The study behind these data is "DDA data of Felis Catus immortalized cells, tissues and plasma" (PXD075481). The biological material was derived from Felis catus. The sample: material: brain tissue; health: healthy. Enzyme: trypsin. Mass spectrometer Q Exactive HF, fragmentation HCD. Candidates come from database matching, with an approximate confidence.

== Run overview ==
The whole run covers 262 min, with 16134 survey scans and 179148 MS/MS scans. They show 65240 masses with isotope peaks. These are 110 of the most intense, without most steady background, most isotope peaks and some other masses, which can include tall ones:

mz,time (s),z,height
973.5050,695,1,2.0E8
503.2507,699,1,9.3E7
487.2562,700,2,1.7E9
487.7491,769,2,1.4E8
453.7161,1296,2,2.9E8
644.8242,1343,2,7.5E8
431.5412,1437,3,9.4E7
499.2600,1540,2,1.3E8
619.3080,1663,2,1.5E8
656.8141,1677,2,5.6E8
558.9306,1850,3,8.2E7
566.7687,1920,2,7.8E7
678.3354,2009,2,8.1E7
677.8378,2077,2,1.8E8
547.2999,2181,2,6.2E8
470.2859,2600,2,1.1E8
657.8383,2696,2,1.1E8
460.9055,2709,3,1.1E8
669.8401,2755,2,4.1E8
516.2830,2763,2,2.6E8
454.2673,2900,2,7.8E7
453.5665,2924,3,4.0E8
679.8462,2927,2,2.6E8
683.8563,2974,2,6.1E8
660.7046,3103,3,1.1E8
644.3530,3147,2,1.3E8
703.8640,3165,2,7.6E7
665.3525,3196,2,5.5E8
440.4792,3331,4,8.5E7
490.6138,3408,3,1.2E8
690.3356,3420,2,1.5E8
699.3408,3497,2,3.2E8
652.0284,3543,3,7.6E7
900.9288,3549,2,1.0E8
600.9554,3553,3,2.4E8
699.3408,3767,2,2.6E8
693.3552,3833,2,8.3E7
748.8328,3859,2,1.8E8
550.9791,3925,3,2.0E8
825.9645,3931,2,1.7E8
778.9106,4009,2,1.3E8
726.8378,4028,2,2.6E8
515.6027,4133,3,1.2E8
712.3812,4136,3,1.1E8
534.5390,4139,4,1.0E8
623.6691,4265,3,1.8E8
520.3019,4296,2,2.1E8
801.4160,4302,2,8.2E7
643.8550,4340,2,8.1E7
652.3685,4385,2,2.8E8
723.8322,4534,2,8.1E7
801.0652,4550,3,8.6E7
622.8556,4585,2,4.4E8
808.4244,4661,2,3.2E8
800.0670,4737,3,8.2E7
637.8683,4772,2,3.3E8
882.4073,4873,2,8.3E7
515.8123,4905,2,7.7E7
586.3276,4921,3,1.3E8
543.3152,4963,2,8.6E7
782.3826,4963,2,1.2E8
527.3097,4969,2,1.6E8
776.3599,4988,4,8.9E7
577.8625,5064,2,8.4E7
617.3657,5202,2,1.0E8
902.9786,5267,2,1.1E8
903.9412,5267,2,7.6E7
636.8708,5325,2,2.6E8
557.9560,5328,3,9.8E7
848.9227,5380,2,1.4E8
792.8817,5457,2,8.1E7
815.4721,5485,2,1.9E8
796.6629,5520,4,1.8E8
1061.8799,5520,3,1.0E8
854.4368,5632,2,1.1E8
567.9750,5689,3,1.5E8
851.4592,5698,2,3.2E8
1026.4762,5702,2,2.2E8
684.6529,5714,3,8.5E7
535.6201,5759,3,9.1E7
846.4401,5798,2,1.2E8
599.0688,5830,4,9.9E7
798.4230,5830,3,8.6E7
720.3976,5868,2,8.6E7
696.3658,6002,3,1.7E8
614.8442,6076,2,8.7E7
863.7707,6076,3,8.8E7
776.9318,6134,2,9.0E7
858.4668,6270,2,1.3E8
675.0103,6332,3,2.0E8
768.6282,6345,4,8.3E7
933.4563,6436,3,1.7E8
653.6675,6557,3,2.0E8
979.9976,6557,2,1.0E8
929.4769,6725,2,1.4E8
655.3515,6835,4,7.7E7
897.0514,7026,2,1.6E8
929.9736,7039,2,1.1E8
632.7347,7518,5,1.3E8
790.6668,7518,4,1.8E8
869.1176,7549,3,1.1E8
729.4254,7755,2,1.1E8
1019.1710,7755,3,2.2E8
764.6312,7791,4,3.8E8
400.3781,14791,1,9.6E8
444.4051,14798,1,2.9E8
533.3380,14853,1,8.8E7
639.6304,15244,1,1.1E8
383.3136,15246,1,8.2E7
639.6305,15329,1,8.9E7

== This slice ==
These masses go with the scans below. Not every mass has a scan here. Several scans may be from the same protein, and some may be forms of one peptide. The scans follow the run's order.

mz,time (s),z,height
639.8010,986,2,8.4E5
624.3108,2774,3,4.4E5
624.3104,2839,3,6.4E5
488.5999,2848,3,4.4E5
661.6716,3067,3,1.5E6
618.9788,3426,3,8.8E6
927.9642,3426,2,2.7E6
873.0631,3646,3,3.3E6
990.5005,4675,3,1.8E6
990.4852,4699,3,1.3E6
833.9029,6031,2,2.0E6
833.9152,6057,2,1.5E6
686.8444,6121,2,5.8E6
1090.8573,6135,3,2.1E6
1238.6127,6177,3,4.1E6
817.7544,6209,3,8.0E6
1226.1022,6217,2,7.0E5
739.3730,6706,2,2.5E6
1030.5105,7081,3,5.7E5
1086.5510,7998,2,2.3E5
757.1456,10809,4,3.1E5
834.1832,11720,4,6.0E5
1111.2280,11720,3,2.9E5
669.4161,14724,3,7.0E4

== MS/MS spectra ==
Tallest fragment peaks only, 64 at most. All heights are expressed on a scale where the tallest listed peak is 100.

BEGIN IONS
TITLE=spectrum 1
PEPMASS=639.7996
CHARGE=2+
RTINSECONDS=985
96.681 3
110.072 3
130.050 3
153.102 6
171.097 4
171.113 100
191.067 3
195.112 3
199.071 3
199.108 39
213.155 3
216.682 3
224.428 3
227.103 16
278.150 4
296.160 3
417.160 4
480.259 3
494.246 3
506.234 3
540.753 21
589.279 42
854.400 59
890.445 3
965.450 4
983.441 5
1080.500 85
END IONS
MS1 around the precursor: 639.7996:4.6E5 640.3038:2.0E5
Annotated peaks:
191.067,y2 +GD
417.160,y4 +PE
854.400,y8
983.441,y9 +E
1080.500,y10 +P
540.753,y10++
589.279,y11++ +P
199.108,b2 +TP
296.160,b3 +P
480.259,b9++
965.450,y9-H2O
278.150,b3-H2O
171.113,a2
195.112,internal PP
227.103,internal PE
ID: TPPEPRPSPEGD, 99%
Source protein: MAP7 domain containing 1 (MAP7D1, A0ABI7YBN2)

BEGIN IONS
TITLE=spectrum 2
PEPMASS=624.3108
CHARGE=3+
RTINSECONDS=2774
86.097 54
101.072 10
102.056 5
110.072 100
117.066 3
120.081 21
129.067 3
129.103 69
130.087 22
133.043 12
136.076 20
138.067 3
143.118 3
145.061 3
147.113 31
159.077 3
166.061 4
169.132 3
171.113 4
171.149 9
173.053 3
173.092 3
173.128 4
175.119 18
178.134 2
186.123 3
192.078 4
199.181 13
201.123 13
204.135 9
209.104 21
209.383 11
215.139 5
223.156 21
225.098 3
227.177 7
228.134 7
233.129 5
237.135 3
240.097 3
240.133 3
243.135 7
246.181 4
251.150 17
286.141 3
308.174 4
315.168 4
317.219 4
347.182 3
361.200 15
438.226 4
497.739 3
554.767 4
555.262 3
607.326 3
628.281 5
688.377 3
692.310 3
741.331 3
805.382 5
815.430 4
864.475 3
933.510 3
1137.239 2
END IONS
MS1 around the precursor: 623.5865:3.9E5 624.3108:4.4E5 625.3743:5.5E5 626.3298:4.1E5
Annotated peaks:
147.113,y1 +K
246.181,y2 +V
317.219,y3 +A
251.150,b2 +HL
607.326,b5 +NLE
497.739,b8++ +YHS
554.767,b9++ +N
628.281,b10++ +M[+15.9949]
129.103,y1-H2O
130.087,y1-NH3
347.182,b3-H2O
223.156,a2
143.118,internal AV-CO
171.113,internal AV
215.139,internal LE-CO
225.098,internal HS
228.134,internal LN
243.135,internal LE
286.141,internal DAV
86.097,imm L/I
102.056,imm E
110.072,imm H
136.076,imm Y
ID: HLNLEYHSNM[+15.9949]IADAVK, 99%
Source protein: Isocitrate dehydrogenase [NAD] subunit, mitochondrial (IDH3B, A0ABI7Z059)

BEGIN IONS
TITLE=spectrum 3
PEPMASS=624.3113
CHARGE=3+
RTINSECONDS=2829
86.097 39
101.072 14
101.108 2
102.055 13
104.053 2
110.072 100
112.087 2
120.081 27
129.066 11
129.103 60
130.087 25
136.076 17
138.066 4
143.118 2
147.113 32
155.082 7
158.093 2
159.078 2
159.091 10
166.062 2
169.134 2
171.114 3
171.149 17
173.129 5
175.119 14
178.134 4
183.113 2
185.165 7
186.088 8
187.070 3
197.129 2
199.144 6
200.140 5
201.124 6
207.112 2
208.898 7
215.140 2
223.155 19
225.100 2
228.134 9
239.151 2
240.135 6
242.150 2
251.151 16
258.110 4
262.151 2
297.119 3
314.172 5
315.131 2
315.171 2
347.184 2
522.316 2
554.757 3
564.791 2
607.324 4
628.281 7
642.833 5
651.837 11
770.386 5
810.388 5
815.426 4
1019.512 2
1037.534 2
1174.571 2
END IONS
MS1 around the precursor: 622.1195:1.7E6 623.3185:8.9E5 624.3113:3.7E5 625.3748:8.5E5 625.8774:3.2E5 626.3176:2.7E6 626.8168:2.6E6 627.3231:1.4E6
The same precursor as scan 2. The peaks in common include that scan's b2, b5, b10++ and y1.
Annotated peaks:
147.113,y1 +K
251.151,b2 +HL
607.324,b5 +NLE
770.386,b6 +Y
628.281,b10++
129.103,y1-H2O
130.087,y1-NH3
1037.534,y10-CH4SO
347.184,b3-H2O
223.155,a2
143.118,internal AV-CO
159.078,internal AD-CO
171.114,internal AV
187.070,internal AD
200.140,internal LN-CO
225.100,internal HS
228.134,internal LN
258.110,internal ADA
86.097,imm L/I
101.108,imm K
102.055,imm E
104.053,imm M
110.072,imm H
136.076,imm Y
ID: HLNLEYHSNM[+15.9949]IADAVK, 90%
Source protein: Isocitrate dehydrogenase [NAD] subunit, mitochondrial (IDH3B, A0ABI7Z059)

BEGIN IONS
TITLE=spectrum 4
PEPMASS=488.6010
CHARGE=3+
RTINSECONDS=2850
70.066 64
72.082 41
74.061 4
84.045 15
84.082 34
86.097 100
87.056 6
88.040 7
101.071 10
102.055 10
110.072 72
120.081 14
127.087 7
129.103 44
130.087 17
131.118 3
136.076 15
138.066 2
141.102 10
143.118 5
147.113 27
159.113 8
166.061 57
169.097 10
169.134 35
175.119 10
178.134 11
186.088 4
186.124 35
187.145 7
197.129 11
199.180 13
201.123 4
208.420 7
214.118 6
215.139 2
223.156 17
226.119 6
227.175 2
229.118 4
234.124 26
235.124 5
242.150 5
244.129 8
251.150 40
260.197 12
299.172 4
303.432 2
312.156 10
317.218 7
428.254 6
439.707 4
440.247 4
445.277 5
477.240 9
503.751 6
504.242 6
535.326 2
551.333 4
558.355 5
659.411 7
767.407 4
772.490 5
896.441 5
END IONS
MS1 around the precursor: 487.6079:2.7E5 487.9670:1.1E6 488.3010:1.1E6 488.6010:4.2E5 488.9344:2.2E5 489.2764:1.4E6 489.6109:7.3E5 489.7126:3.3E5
Annotated peaks:
147.113,y1 +K
74.061,y1++
551.333,y4 +TFR
767.407,y6 +SE
896.441,y7 +E
214.118,b2 +NV
129.103,y1-H2O
130.087,y1-NH3
503.751,y8-H2O++
504.242,y8-NH3++
87.056,a1
186.124,a2
72.082,imm V
84.045,imm E-H2O
84.082,imm K-NH3
86.097,imm L/I
101.071,imm Q
102.055,imm E
120.081,imm F
ID: NVLIQESETFRK, 90%
Source protein: SAM domain-containing protein (PPFIA2, A0ABI7XKA7)
Probably mixed in: IHPVDKLTIQGLK, charge 3, m/z 487.97; its peaks: b2 251.150, y2 260.197, y3 317.218, y4 445.277, y6 659.411, y7 772.490

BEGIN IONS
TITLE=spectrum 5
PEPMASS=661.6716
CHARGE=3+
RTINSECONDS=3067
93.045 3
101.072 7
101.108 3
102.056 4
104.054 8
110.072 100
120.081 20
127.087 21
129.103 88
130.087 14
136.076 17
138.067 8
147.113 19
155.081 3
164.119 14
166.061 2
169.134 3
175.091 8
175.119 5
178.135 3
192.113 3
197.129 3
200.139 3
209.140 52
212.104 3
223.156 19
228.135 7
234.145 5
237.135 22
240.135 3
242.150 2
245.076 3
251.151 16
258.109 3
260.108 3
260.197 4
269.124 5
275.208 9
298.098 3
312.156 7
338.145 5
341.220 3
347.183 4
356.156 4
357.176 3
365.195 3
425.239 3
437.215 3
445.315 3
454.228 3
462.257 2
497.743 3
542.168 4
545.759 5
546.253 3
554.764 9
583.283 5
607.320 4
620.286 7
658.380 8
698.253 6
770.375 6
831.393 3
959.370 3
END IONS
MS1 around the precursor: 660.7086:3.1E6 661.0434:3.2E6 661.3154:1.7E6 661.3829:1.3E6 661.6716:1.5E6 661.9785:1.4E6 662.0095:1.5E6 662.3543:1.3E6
Relative to scan 3, this peptide measures about 112.08 Da heavier. Recurring here: that scan's b2, b5, b6 and y1.
Annotated peaks:
147.113,y1 +K
275.208,y2 +K
445.315,y4 +AV
251.151,b2 +HL
365.195,b3 +N
607.320,b5 +LE
770.375,b6 +Y
454.228,b7++ +H
497.743,b8++ +S
554.764,b9++ +N
620.286,b10++ +M
129.103,y1-H2O
130.087,y1-NH3
347.183,b3-H2O
545.759,b9-H2O++
546.253,b9-NH3++
200.139,internal LN-CO
228.135,internal LN
258.109,internal ADA
341.220,internal LNL
357.176,internal NLE
101.108,imm K
102.056,imm E
104.054,imm M
110.072,imm H
136.076,imm Y
ID: HLNLEYHSNMIADAVKK, 99%
Source protein: Isocitrate dehydrogenase [NAD] subunit, mitochondrial (IDH3B, A0ABI7Z059)

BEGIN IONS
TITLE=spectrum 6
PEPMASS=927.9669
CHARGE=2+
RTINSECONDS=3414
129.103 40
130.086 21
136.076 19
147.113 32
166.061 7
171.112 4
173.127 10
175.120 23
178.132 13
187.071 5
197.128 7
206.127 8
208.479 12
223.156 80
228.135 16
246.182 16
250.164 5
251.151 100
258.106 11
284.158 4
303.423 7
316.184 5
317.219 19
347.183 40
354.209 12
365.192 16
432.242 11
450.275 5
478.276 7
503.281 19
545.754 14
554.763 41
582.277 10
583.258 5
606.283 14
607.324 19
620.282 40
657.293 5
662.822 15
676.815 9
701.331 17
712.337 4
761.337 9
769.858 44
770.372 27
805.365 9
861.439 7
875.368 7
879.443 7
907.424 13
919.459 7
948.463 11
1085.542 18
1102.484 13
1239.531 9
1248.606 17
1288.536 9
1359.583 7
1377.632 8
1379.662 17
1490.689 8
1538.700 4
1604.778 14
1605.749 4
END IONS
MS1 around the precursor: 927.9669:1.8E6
Relative to scan 2, this peptide measures about 15.99 Da lighter. Recurring here: that scan's b2, b5, b9++, y1, y2 and y3. Shifted by that mass, divided by the ion's charge: that scan's b10++ to 620.282.
Annotated peaks:
147.113,y1 +K
246.182,y2 +V
317.219,y3 +A
432.242,y4 +D
503.281,y5 +A
861.439,y8 +NMI
1085.542,y10 +HS
1248.606,y11 +Y
1377.632,y12 +E
1604.778,y14 +NL
251.151,b2 +HL
365.192,b3 +N
478.276,b4 +L
607.324,b5 +E
770.372,b6 +Y
554.763,b9++ +HSN
620.282,b10++ +M
676.815,b11++ +I
712.337,b12++ +A
1538.700,b13 +D
769.858,b13++
805.365,b14++ +A
129.103,y1-H2O
130.086,y1-NH3
347.183,b3-H2O
545.754,b9-H2O++
761.337,b13-NH3++
223.156,a2
919.459,prec-NH3++
171.112,internal AV
187.071,internal AD
228.135,internal LN
258.106,internal ADA
136.076,imm Y
ID: HLNLEYHSNMIADAVK, 99%
Source protein: Isocitrate dehydrogenase [NAD] subunit, mitochondrial (IDH3B, A0ABI7Z059)

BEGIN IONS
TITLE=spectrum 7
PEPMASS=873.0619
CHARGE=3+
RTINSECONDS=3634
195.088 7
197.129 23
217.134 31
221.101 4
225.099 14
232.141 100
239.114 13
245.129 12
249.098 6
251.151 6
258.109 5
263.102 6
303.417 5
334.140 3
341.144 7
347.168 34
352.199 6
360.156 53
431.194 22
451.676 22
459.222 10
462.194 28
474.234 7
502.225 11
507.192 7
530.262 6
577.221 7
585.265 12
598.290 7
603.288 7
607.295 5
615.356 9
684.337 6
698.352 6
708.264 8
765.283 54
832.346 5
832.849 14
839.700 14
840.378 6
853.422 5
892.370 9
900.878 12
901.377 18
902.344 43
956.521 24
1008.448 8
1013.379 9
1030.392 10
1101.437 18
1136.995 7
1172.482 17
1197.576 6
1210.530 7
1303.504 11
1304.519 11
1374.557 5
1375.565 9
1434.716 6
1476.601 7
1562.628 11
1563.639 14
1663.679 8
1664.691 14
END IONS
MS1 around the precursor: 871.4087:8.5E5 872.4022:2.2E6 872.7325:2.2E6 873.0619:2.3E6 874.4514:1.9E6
Annotated peaks: none
ID: none found

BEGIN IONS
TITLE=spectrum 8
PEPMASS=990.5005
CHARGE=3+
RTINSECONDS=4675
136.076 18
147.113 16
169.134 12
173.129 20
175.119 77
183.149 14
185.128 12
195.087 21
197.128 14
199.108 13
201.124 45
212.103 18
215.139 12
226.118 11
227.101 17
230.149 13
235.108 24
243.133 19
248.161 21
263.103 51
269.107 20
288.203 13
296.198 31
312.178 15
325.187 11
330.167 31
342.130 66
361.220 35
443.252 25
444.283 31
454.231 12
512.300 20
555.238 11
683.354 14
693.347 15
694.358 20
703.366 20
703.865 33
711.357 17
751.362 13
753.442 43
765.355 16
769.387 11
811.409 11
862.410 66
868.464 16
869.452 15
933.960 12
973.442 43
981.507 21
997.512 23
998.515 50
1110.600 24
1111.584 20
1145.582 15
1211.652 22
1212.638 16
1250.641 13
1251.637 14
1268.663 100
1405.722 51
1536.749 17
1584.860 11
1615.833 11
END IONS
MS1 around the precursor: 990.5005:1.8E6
Annotated peaks:
147.113,y1 +K
248.161,y2 +T
444.283,y4 +PV
998.515,y9
1145.582,y10 +F
1584.860,y14
263.103,b2 +FD
230.149,y2-H2O
235.108,a2
ID: FDAPEDPNLEKEPLTKFPDDINPVTK, 90%
Source protein: Succinate dehydrogenase assembly factor 4, mitochondrial (SDHAF4, A0ABI7XTY1)

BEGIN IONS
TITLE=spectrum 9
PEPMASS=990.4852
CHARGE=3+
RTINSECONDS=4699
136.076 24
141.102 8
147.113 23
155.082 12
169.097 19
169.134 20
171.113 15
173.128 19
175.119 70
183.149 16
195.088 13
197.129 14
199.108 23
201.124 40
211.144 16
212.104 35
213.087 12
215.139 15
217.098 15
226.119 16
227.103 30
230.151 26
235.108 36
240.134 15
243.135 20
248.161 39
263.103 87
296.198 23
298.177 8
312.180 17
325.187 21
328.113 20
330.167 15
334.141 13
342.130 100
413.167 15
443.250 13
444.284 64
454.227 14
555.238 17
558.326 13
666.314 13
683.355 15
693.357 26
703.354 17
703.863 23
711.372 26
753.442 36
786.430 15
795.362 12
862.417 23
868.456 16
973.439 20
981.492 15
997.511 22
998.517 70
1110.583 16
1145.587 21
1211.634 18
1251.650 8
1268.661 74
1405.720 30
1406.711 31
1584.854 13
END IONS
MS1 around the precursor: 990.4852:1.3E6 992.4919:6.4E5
The same precursor as scan 8 and at about the same time. Shared peaks include that scan's b2, y1, y2, y4, y9, y10 and y14.
Annotated peaks:
147.113,y1 +K
248.161,y2 +T
444.284,y4 +PV
558.326,y5 +N
786.430,y7 +DI
998.517,y9 +PD
1145.587,y10 +F
1584.854,y14
263.103,b2 +FD
334.141,b3 +A
230.151,y2-H2O
981.492,y9-NH3
235.108,a2
298.177,internal PVT
325.187,internal PNL
328.113,internal PDD
342.130,internal PED
413.167,internal DAPE
555.238,internal PDDIN
666.314,internal PEDPNL
711.372,internal PNLEKE
ID: FDAPEDPNLEKEPLTKFPDDINPVTK, 90%
Source protein: Succinate dehydrogenase assembly factor 4, mitochondrial (SDHAF4, A0ABI7XTY1)

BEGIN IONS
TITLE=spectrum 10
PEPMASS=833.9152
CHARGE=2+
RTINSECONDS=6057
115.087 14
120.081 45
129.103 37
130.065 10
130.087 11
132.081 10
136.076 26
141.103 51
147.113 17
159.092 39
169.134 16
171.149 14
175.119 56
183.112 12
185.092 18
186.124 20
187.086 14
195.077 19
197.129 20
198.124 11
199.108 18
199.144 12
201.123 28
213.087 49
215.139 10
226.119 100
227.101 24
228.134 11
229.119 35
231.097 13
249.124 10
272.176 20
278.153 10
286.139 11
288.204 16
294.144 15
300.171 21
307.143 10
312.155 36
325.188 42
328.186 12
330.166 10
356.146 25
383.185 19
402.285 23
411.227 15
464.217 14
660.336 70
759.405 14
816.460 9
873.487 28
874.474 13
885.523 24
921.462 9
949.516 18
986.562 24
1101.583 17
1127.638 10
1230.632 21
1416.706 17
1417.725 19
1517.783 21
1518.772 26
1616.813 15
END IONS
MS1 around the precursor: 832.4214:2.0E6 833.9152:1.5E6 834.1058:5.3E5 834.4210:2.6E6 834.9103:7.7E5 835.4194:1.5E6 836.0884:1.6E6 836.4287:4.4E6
Annotated peaks:
147.113,y1 +K
278.153,y2 +M
464.217,y4 +GE
660.336,y6 +PV
759.405,y7 +V
300.171,b2 +LW
129.103,y1-H2O
130.087,y1-NH3
272.176,a2
120.081,imm F
159.092,imm W
ID: LWNMDTFVPVGEMK, 90%
Source protein: Kinesin motor domain-containing protein (KIF21A, A0ABI7Y9R2)
Probably mixed in: ETVVEVPQVTWEDIGGLEDVKR, charge 3, m/z 833.43; its peaks: y1 175.119, b2 231.097, b3 330.166, y3 402.285, y7 816.460, y9 986.562, y10 1101.583, y11 1230.632, y12 1416.706

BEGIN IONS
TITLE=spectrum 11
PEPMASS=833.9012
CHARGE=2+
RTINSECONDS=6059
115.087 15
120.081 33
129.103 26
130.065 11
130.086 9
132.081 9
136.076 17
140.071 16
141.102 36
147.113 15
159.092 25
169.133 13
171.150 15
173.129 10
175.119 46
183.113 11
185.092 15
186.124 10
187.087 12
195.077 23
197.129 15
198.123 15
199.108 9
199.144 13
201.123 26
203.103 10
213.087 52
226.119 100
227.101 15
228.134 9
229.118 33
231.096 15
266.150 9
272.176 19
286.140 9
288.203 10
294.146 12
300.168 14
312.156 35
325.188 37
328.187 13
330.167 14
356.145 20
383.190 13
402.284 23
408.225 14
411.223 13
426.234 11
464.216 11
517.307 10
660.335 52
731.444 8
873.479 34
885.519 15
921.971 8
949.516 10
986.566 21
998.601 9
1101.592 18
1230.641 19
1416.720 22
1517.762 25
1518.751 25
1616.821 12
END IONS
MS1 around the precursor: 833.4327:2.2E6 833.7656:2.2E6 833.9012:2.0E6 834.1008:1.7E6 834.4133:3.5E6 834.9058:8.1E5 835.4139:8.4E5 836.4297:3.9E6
The same precursor as scan 10 and at about the same time. Shared peaks include scan 10's b2, y1, y4 and y6.
Annotated peaks:
147.113,y1 +K
464.216,y4 +GEM
660.335,y6 +PV
300.168,b2 +LW
129.103,y1-H2O
130.086,y1-NH3
272.176,a2
120.081,imm F
159.092,imm W
ID: LWNMDTFVPVGEMK, 90%
Source protein: Kinesin motor domain-containing protein (KIF21A, A0ABI7Y9R2)
Probably mixed in: ETVVEVPQVTWEDIGGLEDVKR, charge 3, m/z 833.43; its peaks: y1 175.119, b2 231.096, b3 330.167, y3 402.284, y4 517.307, y8 873.479, y9 986.566, y10 1101.592, y11 1230.641, y12 1416.720, y13 1517.762, y14 1616.821

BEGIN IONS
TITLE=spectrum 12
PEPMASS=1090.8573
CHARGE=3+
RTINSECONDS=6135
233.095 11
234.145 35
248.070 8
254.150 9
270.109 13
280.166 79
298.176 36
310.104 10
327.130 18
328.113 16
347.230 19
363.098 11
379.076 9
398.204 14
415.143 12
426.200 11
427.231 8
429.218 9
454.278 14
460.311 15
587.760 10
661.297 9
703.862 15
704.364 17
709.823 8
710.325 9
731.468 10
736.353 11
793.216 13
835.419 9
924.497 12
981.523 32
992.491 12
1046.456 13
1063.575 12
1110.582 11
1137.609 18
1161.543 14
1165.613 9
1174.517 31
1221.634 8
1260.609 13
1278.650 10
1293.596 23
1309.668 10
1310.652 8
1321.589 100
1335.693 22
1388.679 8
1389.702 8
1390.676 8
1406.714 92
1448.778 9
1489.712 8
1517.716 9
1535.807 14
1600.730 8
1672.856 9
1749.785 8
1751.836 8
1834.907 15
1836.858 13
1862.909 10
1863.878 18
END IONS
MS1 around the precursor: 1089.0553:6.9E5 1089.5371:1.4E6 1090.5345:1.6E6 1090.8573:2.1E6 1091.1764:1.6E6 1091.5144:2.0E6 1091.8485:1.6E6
Annotated peaks:
454.278,y4
924.497,y8
981.523,y9 +G
1137.609,y11 +GV
1309.668,y13 +GD
1406.714,y14 +P
703.862,y14++
1046.456,b9
1174.517,b11 +GA
587.760,b11++
1321.589,b12 +F
661.297,b12++
709.823,b13++ +P
1517.716,b14 +V
1749.785,b16 +TM
1063.575,y10-NH3
1389.702,y14-NH3
270.109,b3-NH3
1600.730,b15-H2O
1293.596,a12
1489.712,a14
233.095,internal TM
254.150,internal VGP
280.166,internal PVT-H2O
298.176,internal PVT
327.130,internal PGDG
426.200,internal PGDGV
429.218,internal PVTM
704.364,y14++ isotope
710.325,b13++ isotope
ID: SQAEDMRVEGAFPVTMLPGDGVGPELMHAVK as its M+2 isotope, 90%
Source protein: Isocitrate dehydrogenase [NAD] subunit, mitochondrial (IDH3B, A0ABI7Z059)

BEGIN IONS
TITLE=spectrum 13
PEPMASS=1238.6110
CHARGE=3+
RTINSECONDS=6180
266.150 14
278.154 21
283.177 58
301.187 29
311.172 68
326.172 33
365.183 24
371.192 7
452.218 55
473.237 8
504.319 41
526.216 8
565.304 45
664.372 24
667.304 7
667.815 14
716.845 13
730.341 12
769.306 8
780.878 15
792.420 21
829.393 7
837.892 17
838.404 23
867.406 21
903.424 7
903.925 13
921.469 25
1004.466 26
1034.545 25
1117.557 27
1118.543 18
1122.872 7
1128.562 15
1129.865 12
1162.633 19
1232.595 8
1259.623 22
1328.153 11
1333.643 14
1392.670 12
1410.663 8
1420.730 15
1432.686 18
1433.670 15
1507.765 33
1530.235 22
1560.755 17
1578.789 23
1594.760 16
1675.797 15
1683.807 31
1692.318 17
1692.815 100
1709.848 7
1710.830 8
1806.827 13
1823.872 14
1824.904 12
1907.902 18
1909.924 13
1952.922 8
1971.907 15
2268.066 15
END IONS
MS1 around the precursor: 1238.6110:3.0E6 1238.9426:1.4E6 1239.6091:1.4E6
Annotated peaks:
278.154,y2 +MK
365.183,y3 +S
452.218,y4 +S
565.304,y5 +L
664.372,y6 +V
792.420,y7 +Q
921.469,y8 +E
1034.545,y9 +L
1162.633,y10 +K
1420.730,y12 +EE
1507.765,y13 +S
1578.789,y14 +A
1709.848,y15 +M
1824.904,y16 +N[+0.9840]
1952.922,y17 +Q
2268.066,y20 +SEV
1259.623,y22++ +HL
1328.153,y23++ +H
1392.670,y24++ +E
1530.235,y26++ +FQ
1594.760,y27++ +E
1692.815,y29++ +PV
1806.827,y16-H2O
903.925,y16-H2O++
1683.807,y29-H2O++
311.172,b4-H2O
1232.595,prec-NH3+++
326.172,internal PVE
371.192,internal LEQ
473.237,internal PVEF
730.341,internal PVEFQE
ID: AASVPVEFQEHHLSEVQN[+0.9840]MASEEKLEQVLSSMK as its M+1 isotope, 50%; or AASVPVEFQEHHLSEVQ[+0.9840]NMASEEKLEQVLSSMK as its M+1 isotope, 40%
Source protein: Isocitrate dehydrogenase [NAD] subunit, mitochondrial (IDH3B, A0ABI7Z059)

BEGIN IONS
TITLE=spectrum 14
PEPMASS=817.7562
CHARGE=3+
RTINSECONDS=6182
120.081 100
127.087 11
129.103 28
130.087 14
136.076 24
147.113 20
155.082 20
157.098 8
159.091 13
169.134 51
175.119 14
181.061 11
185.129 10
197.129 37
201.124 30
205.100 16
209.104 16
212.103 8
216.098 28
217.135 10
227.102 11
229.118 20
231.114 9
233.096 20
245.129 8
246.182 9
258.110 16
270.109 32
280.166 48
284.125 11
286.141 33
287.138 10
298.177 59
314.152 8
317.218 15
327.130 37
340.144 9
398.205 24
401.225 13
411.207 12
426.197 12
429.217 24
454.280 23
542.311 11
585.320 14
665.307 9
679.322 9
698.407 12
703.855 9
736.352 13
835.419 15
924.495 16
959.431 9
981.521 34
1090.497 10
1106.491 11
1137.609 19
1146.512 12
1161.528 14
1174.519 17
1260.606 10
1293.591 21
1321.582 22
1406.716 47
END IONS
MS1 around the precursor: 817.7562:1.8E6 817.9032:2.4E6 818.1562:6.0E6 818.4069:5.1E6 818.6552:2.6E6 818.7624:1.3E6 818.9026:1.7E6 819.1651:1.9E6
Annotated peaks:
147.113,y1 +K
246.182,y2 +V
317.218,y3 +A
454.280,y4 +H
585.320,y5 +M
698.407,y6 +L
924.495,y8 +PE
981.521,y9 +G
1137.609,y11 +GV
1406.716,y14 +PGD
703.855,y14++
229.118,b2 +VE
286.141,b3 +G
129.103,y1-H2O
130.087,y1-NH3
201.124,a2
258.110,internal EGA
270.109,internal PGD
280.166,internal PVT-H2O
284.125,internal GPE
298.177,internal PVT
327.130,internal PGDG
340.144,internal MHA
426.197,internal PGDGV
429.217,internal PVTM
679.322,internal PELMHA
120.081,imm F
ID: VEGAFPVTMLPGDGVGPELMHAVK, 99%
Source protein: Isocitrate dehydrogenase [NAD] subunit, mitochondrial (IDH3B, A0ABI7Z059)

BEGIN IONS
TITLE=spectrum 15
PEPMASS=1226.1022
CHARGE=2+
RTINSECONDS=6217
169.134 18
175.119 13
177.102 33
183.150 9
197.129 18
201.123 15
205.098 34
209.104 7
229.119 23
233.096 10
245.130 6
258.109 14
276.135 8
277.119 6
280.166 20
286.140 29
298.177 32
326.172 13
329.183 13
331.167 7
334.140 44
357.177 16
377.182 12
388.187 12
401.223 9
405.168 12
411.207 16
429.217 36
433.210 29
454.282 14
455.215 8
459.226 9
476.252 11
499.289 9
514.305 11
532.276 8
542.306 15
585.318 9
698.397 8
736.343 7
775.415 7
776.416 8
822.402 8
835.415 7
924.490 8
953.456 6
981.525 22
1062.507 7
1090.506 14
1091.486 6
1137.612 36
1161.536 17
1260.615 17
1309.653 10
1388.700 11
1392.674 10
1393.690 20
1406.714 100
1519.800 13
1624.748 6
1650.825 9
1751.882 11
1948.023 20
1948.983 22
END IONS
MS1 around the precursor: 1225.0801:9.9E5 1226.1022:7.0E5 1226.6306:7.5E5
Same neutral mass as scan 14, at another charge. Recurring here: scan 14's b3, y4, y5, y6, y8, y9, y11 and y14.
Annotated peaks:
454.282,y4
585.318,y5 +M
698.397,y6 +L
924.490,y8 +PE
981.525,y9 +G
1137.612,y11 +GV
1309.653,y13 +GD
1406.714,y14 +P
1519.800,y15 +L
1650.825,y16 +M
1751.882,y17 +T
1948.023,y19 +PV
229.119,b2 +VE
286.140,b3 +G
357.177,b4 +A
1388.700,y14-H2O
201.123,a2
329.183,a4
258.109,internal EGA
276.135,internal GAF
280.166,internal PVT-H2O
298.177,internal PVT
429.217,internal PVTM
ID: VEGAFPVTMLPGDGVGPELMHAVK, 90%
Source protein: Isocitrate dehydrogenase [NAD] subunit, mitochondrial (IDH3B, A0ABI7Z059)
Probably mixed in: GFEVVYMTEPIDEYC[+57.0215]VQQLK, charge 2, m/z 1224.58; its peaks: b2 205.098, b3 334.140, b4 433.210, b5 532.276, y6 775.415

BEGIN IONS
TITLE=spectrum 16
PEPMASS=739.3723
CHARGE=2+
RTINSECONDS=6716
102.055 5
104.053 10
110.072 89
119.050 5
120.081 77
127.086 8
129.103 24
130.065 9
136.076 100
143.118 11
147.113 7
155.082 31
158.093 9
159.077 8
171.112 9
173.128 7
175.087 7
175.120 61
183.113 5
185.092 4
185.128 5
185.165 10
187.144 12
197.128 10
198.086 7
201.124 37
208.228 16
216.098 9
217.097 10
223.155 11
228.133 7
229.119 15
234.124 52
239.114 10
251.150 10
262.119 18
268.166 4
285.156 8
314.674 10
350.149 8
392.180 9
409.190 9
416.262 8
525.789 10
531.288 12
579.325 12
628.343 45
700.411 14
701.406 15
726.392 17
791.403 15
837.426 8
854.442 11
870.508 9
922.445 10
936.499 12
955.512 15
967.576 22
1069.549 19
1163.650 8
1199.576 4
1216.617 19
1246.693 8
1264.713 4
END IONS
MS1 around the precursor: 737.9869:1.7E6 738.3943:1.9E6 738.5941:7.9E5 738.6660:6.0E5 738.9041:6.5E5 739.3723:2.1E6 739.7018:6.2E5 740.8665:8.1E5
Annotated peaks:
175.120,y1 +R
579.325,y5
726.392,y6 +F
854.442,y7 +Q
955.512,y8 +T
1069.549,y9 +N
1216.617,y10 +F
262.119,b2 +NF
409.190,b3 +F
158.093,y1-NH3
837.426,y7-NH3
1199.576,y10-NH3
234.124,a2
120.081,imm F
ID: NFFNTQFGSLFR, 99%
Source protein: 5'-nucleotidase domain containing 3 (NT5DC3, A0ABI7Z413)

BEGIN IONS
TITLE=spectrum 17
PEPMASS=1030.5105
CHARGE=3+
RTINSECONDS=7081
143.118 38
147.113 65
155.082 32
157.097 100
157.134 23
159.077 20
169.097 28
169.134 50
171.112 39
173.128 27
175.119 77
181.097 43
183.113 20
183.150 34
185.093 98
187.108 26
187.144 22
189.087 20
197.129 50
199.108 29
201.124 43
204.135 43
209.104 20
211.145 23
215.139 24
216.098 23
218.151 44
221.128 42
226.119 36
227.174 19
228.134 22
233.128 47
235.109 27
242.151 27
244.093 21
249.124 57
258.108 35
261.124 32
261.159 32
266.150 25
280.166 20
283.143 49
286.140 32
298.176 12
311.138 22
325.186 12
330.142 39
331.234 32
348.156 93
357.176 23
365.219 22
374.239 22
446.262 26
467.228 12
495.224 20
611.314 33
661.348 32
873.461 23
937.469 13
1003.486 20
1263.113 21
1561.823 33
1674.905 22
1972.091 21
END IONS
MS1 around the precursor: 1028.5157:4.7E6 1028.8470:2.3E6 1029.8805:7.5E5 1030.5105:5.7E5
Annotated peaks:
147.113,y1 +K
218.151,y2 +A
331.234,y3 +L
446.262,y4 +D
1561.823,y14
1674.905,y15 +L
1972.091,y18 +PTV
185.093,b2 +SP
348.156,b3 +Y
495.224,b4 +F
201.124,y2-NH3
330.142,b3-H2O
157.097,a2
467.228,a4
280.166,internal PTV-H2O
286.140,internal SPT
298.176,internal PTV
ID: SPYFSGSSAFSPTVLSSDKETIEIIDLAK, 90%
Source protein: Kinesin motor domain-containing protein (KIF21A, A0ABI7Y9R2)

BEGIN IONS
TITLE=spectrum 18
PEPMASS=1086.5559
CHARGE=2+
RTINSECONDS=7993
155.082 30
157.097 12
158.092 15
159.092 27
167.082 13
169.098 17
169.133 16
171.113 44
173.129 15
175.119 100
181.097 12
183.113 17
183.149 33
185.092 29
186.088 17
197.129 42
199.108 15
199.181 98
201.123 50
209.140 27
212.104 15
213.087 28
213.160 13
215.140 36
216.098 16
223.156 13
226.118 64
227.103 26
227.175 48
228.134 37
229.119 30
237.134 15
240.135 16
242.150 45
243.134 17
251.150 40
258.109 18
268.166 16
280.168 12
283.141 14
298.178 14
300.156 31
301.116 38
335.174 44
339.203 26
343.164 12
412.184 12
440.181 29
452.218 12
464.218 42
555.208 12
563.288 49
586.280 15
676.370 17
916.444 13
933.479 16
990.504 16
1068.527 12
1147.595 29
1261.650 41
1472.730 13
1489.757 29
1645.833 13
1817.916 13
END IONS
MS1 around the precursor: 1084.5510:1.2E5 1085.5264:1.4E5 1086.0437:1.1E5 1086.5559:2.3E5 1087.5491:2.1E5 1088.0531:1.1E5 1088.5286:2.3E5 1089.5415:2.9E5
Annotated peaks:
335.174,y3 +GMK
464.218,y4 +E
563.288,y5 +V
676.370,y6 +I
933.479,y8 +QE
1147.595,y10 +TL
1261.650,y11 +N
1489.757,y13 +DI
1645.833,y15 +GV
1817.916,y17 +GD
227.175,b2 +II
916.444,y8-NH3
1472.730,y13-NH3
199.181,a2
301.116,internal QGD
343.164,internal DIN
ID: IIQGDGVDINTLQEIVEGMK, 99%
Source protein: Nicotinamide phosphoribosyltransferase (NAMPT, A0ABI7XB65)

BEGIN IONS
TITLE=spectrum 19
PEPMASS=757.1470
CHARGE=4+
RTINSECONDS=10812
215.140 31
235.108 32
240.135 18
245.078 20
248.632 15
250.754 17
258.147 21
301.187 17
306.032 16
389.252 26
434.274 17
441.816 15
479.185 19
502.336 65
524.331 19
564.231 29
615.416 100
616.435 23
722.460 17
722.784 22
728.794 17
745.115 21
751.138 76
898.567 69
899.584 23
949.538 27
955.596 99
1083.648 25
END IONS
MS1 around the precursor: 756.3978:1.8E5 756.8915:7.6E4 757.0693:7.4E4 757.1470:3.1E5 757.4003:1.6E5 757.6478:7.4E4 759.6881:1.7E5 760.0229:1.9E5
Annotated peaks:
389.252,y3 +TLR
502.336,y4 +L
615.416,y5 +L
898.567,y8 +PSV
955.596,y9 +G
1083.648,y10 +Q
235.108,b2 +YA
564.231,b5 +VDD
215.140,internal LT
240.135,internal ASV-H2O
245.078,internal DE
258.147,internal ASV
ID: YAVDDVQYADEIASVLTSQGPSVLLTLR as its M+2 isotope, 85%; or YAVDDVQ[+0.9840]YADEIASVLTSQGPSVLLTLR as its M+1 isotope, 5%
Either deamidation, or the instrument picked a heavier isotope.
Source protein: Xaa-Pro dipeptidase (PEPD, A0ABI7X4S9)

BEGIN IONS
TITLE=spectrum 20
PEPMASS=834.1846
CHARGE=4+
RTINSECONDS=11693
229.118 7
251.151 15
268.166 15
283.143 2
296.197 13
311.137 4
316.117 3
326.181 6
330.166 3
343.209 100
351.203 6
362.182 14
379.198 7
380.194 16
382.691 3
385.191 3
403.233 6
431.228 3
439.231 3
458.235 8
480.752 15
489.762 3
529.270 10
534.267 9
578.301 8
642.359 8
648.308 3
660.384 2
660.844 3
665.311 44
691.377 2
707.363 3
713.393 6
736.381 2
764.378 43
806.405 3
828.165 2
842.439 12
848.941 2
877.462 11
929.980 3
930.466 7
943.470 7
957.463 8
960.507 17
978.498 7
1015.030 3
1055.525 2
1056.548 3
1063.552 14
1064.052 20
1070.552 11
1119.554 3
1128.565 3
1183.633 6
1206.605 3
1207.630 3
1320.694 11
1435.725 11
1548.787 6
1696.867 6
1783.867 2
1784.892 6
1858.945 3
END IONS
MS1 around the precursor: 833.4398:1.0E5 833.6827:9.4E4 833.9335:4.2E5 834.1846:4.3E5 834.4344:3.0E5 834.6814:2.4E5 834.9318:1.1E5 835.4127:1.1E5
Annotated peaks:
343.209,y3 +PAR
458.235,y4 +D
529.270,y5 +A
642.359,y6 +L
713.393,y7 +A
842.439,y8 +E
957.463,y9 +D
1070.552,y10 +L
1183.633,y11 +L
1320.694,y12 +H
660.844,y12++
1435.725,y13 +D
1548.787,y14 +I
1858.945,y16 +YF
929.980,y16++
1015.030,y18++ +GI
1063.552,y19++ +P
251.151,b2 +HL
380.194,b3 +E
534.267,b5 +PG
665.311,b6 +M
764.378,b7 +V
382.691,b7++
877.462,b8 +L
439.231,b8++
978.498,b9 +T
489.762,b9++
1206.605,b11 +VE
326.181,y3-NH3
1119.554,y20-NH3++
362.182,b3-H2O
960.507,b9-H2O
480.752,b9-H2O++
736.381,a7
229.118,internal VE
268.166,internal PGI
316.117,internal DEA
330.166,internal TVE
385.191,internal PGMV
431.228,internal PGIY
578.301,internal PGIYF
1064.052,y19++ isotope
ID: HLEPGMVLTVEPGIYFIDHLLDEALADPAR as its M+2 isotope, 99%
Source protein: Xaa-Pro dipeptidase (PEPD, A0ABI7X4S9)

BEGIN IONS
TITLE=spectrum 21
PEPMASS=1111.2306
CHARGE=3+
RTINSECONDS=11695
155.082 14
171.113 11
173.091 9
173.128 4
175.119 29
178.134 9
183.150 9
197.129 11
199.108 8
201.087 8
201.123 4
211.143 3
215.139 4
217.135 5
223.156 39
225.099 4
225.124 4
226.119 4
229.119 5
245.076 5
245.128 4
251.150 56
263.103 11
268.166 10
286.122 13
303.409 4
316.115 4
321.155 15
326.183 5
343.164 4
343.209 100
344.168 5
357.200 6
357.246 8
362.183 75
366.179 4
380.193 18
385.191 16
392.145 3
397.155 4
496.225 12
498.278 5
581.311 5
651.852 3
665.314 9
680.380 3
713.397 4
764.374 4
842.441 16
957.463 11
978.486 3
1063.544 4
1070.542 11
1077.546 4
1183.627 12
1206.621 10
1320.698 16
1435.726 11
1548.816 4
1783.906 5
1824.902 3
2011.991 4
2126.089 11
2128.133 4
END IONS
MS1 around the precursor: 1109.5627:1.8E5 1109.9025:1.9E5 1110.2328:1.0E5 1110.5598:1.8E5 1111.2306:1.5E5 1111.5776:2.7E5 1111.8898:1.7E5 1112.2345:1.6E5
Annotated peaks:
175.119,y1 +R
343.209,y3 +PA
713.397,y7
357.200,y7++
842.441,y8 +E
957.463,y9 +D
1070.542,y10 +L
1183.627,y11 +L
1320.698,y12 +H
1435.726,y13 +D
1548.816,y14 +I
2126.089,y19
1063.544,y19++
251.150,b2 +HL
380.193,b3 +E
665.314,b6 +PGM
764.374,b7 +V
1206.621,b11
1783.906,b16
2011.991,b18 +ID
326.183,y3-NH3
651.852,y12-H2O++
362.183,b3-H2O
223.156,a2
155.082,internal PG
171.113,internal GI
173.091,internal EA-CO
173.128,internal TV-CO
197.129,internal LT-H2O
201.087,internal EA
201.123,internal TV
215.139,internal LT
229.119,internal VE
245.076,internal DE
268.166,internal PGI
286.122,internal PGM
316.115,internal DEA
366.179,internal IDH
385.191,internal PGMV
498.278,internal PGMVL
ID: HLEPGMVLTVEPGIYFIDHLLDEALADPAR, 99%
Source protein: Xaa-Pro dipeptidase (PEPD, A0ABI7X4S9)

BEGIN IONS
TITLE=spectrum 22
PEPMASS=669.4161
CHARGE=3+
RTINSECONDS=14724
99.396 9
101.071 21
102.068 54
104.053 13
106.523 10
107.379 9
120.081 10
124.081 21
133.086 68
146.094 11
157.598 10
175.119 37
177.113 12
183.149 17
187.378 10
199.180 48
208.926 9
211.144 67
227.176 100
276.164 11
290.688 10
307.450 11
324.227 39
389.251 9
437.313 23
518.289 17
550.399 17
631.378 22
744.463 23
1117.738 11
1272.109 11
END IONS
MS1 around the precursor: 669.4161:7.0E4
Annotated peaks:
175.119,y1 +R
276.164,y2 +T
389.251,y3 +L
518.289,y4 +E
631.378,y5 +L
744.463,y6 +L
227.176,b2 +IL
199.180,a2
324.227,internal PLI
437.313,internal PLIL
550.399,internal PLILL
101.071,imm Q
104.053,imm M
ID: ILVPLILLQQMLLELTR, 90%
Source protein: Bcl-2 Bcl-2 homology region 1-3 domain-containing protein (BCL2L13, A0ABI7YY40)

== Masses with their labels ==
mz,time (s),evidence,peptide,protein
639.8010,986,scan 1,TPPEPRPSPEGD,MAP7D1
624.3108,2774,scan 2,HLNLEYHSNM[+15.9949]IADAVK,IDH3B
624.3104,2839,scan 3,HLNLEYHSNM[+15.9949]IADAVK,IDH3B
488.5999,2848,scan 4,NVLIQESETFRK,PPFIA2
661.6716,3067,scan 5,HLNLEYHSNMIADAVKK,IDH3B
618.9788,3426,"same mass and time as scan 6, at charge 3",HLNLEYHSNMIADAVK,IDH3B
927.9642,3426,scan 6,HLNLEYHSNMIADAVK,IDH3B
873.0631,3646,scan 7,not assigned,-
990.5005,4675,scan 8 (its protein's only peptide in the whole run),FDAPEDPNLEKEPLTKFPDDINPVTK,SDHAF4 (rests on one peptide)
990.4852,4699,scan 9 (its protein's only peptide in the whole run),FDAPEDPNLEKEPLTKFPDDINPVTK,SDHAF4 (rests on one peptide)
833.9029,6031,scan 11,LWNMDTFVPVGEMK,KIF21A
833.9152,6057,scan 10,LWNMDTFVPVGEMK,KIF21A
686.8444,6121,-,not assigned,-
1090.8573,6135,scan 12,SQAEDMRVEGAFPVTMLPGDGVGPELMHAVK as its M+2 isotope,IDH3B
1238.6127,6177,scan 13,AASVPVEFQEHHLSEVQN[+0.9840]MASEEKLEQVLSSMK as its M+1 isotope (uncertain),IDH3B
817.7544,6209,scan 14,VEGAFPVTMLPGDGVGPELMHAVK,IDH3B
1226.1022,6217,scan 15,VEGAFPVTMLPGDGVGPELMHAVK,IDH3B
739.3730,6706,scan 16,NFFNTQFGSLFR,NT5DC3
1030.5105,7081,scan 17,SPYFSGSSAFSPTVLSSDKETIEIIDLAK,KIF21A
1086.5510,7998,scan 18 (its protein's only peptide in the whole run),IIQGDGVDINTLQEIVEGMK,NAMPT (rests on one peptide)
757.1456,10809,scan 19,YAVDDVQYADEIASVLTSQGPSVLLTLR as its M+2 isotope,PEPD
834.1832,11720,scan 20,HLEPGMVLTVEPGIYFIDHLLDEALADPAR as its M+2 isotope,PEPD
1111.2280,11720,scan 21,HLEPGMVLTVEPGIYFIDHLLDEALADPAR,PEPD
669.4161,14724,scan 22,ILVPLILLQQMLLELTR,BCL2L13

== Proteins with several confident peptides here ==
- Scans 2, 3, 5, 6, 12, 13, 14 and 15: 5 peptides of Isocitrate dehydrogenase [NAD] subunit, mitochondrial (IDH3B, A0ABI7Z059). These scans cover residues 38-68, 73-105 and 335-351 of its 385 residues.
- Scans 10, 11 and 17: 2 peptides of Kinesin motor domain-containing protein (KIF21A, A0ABI7Y9R2). These scans cover residues 514-542 and 1610-1623 of its 1674 residues.
- Scans 19, 20 and 21: 2 peptides of Xaa-Pro dipeptidase (PEPD, A0ABI7X4S9). These scans cover residues 173-200 and 454-483 of its 545 residues.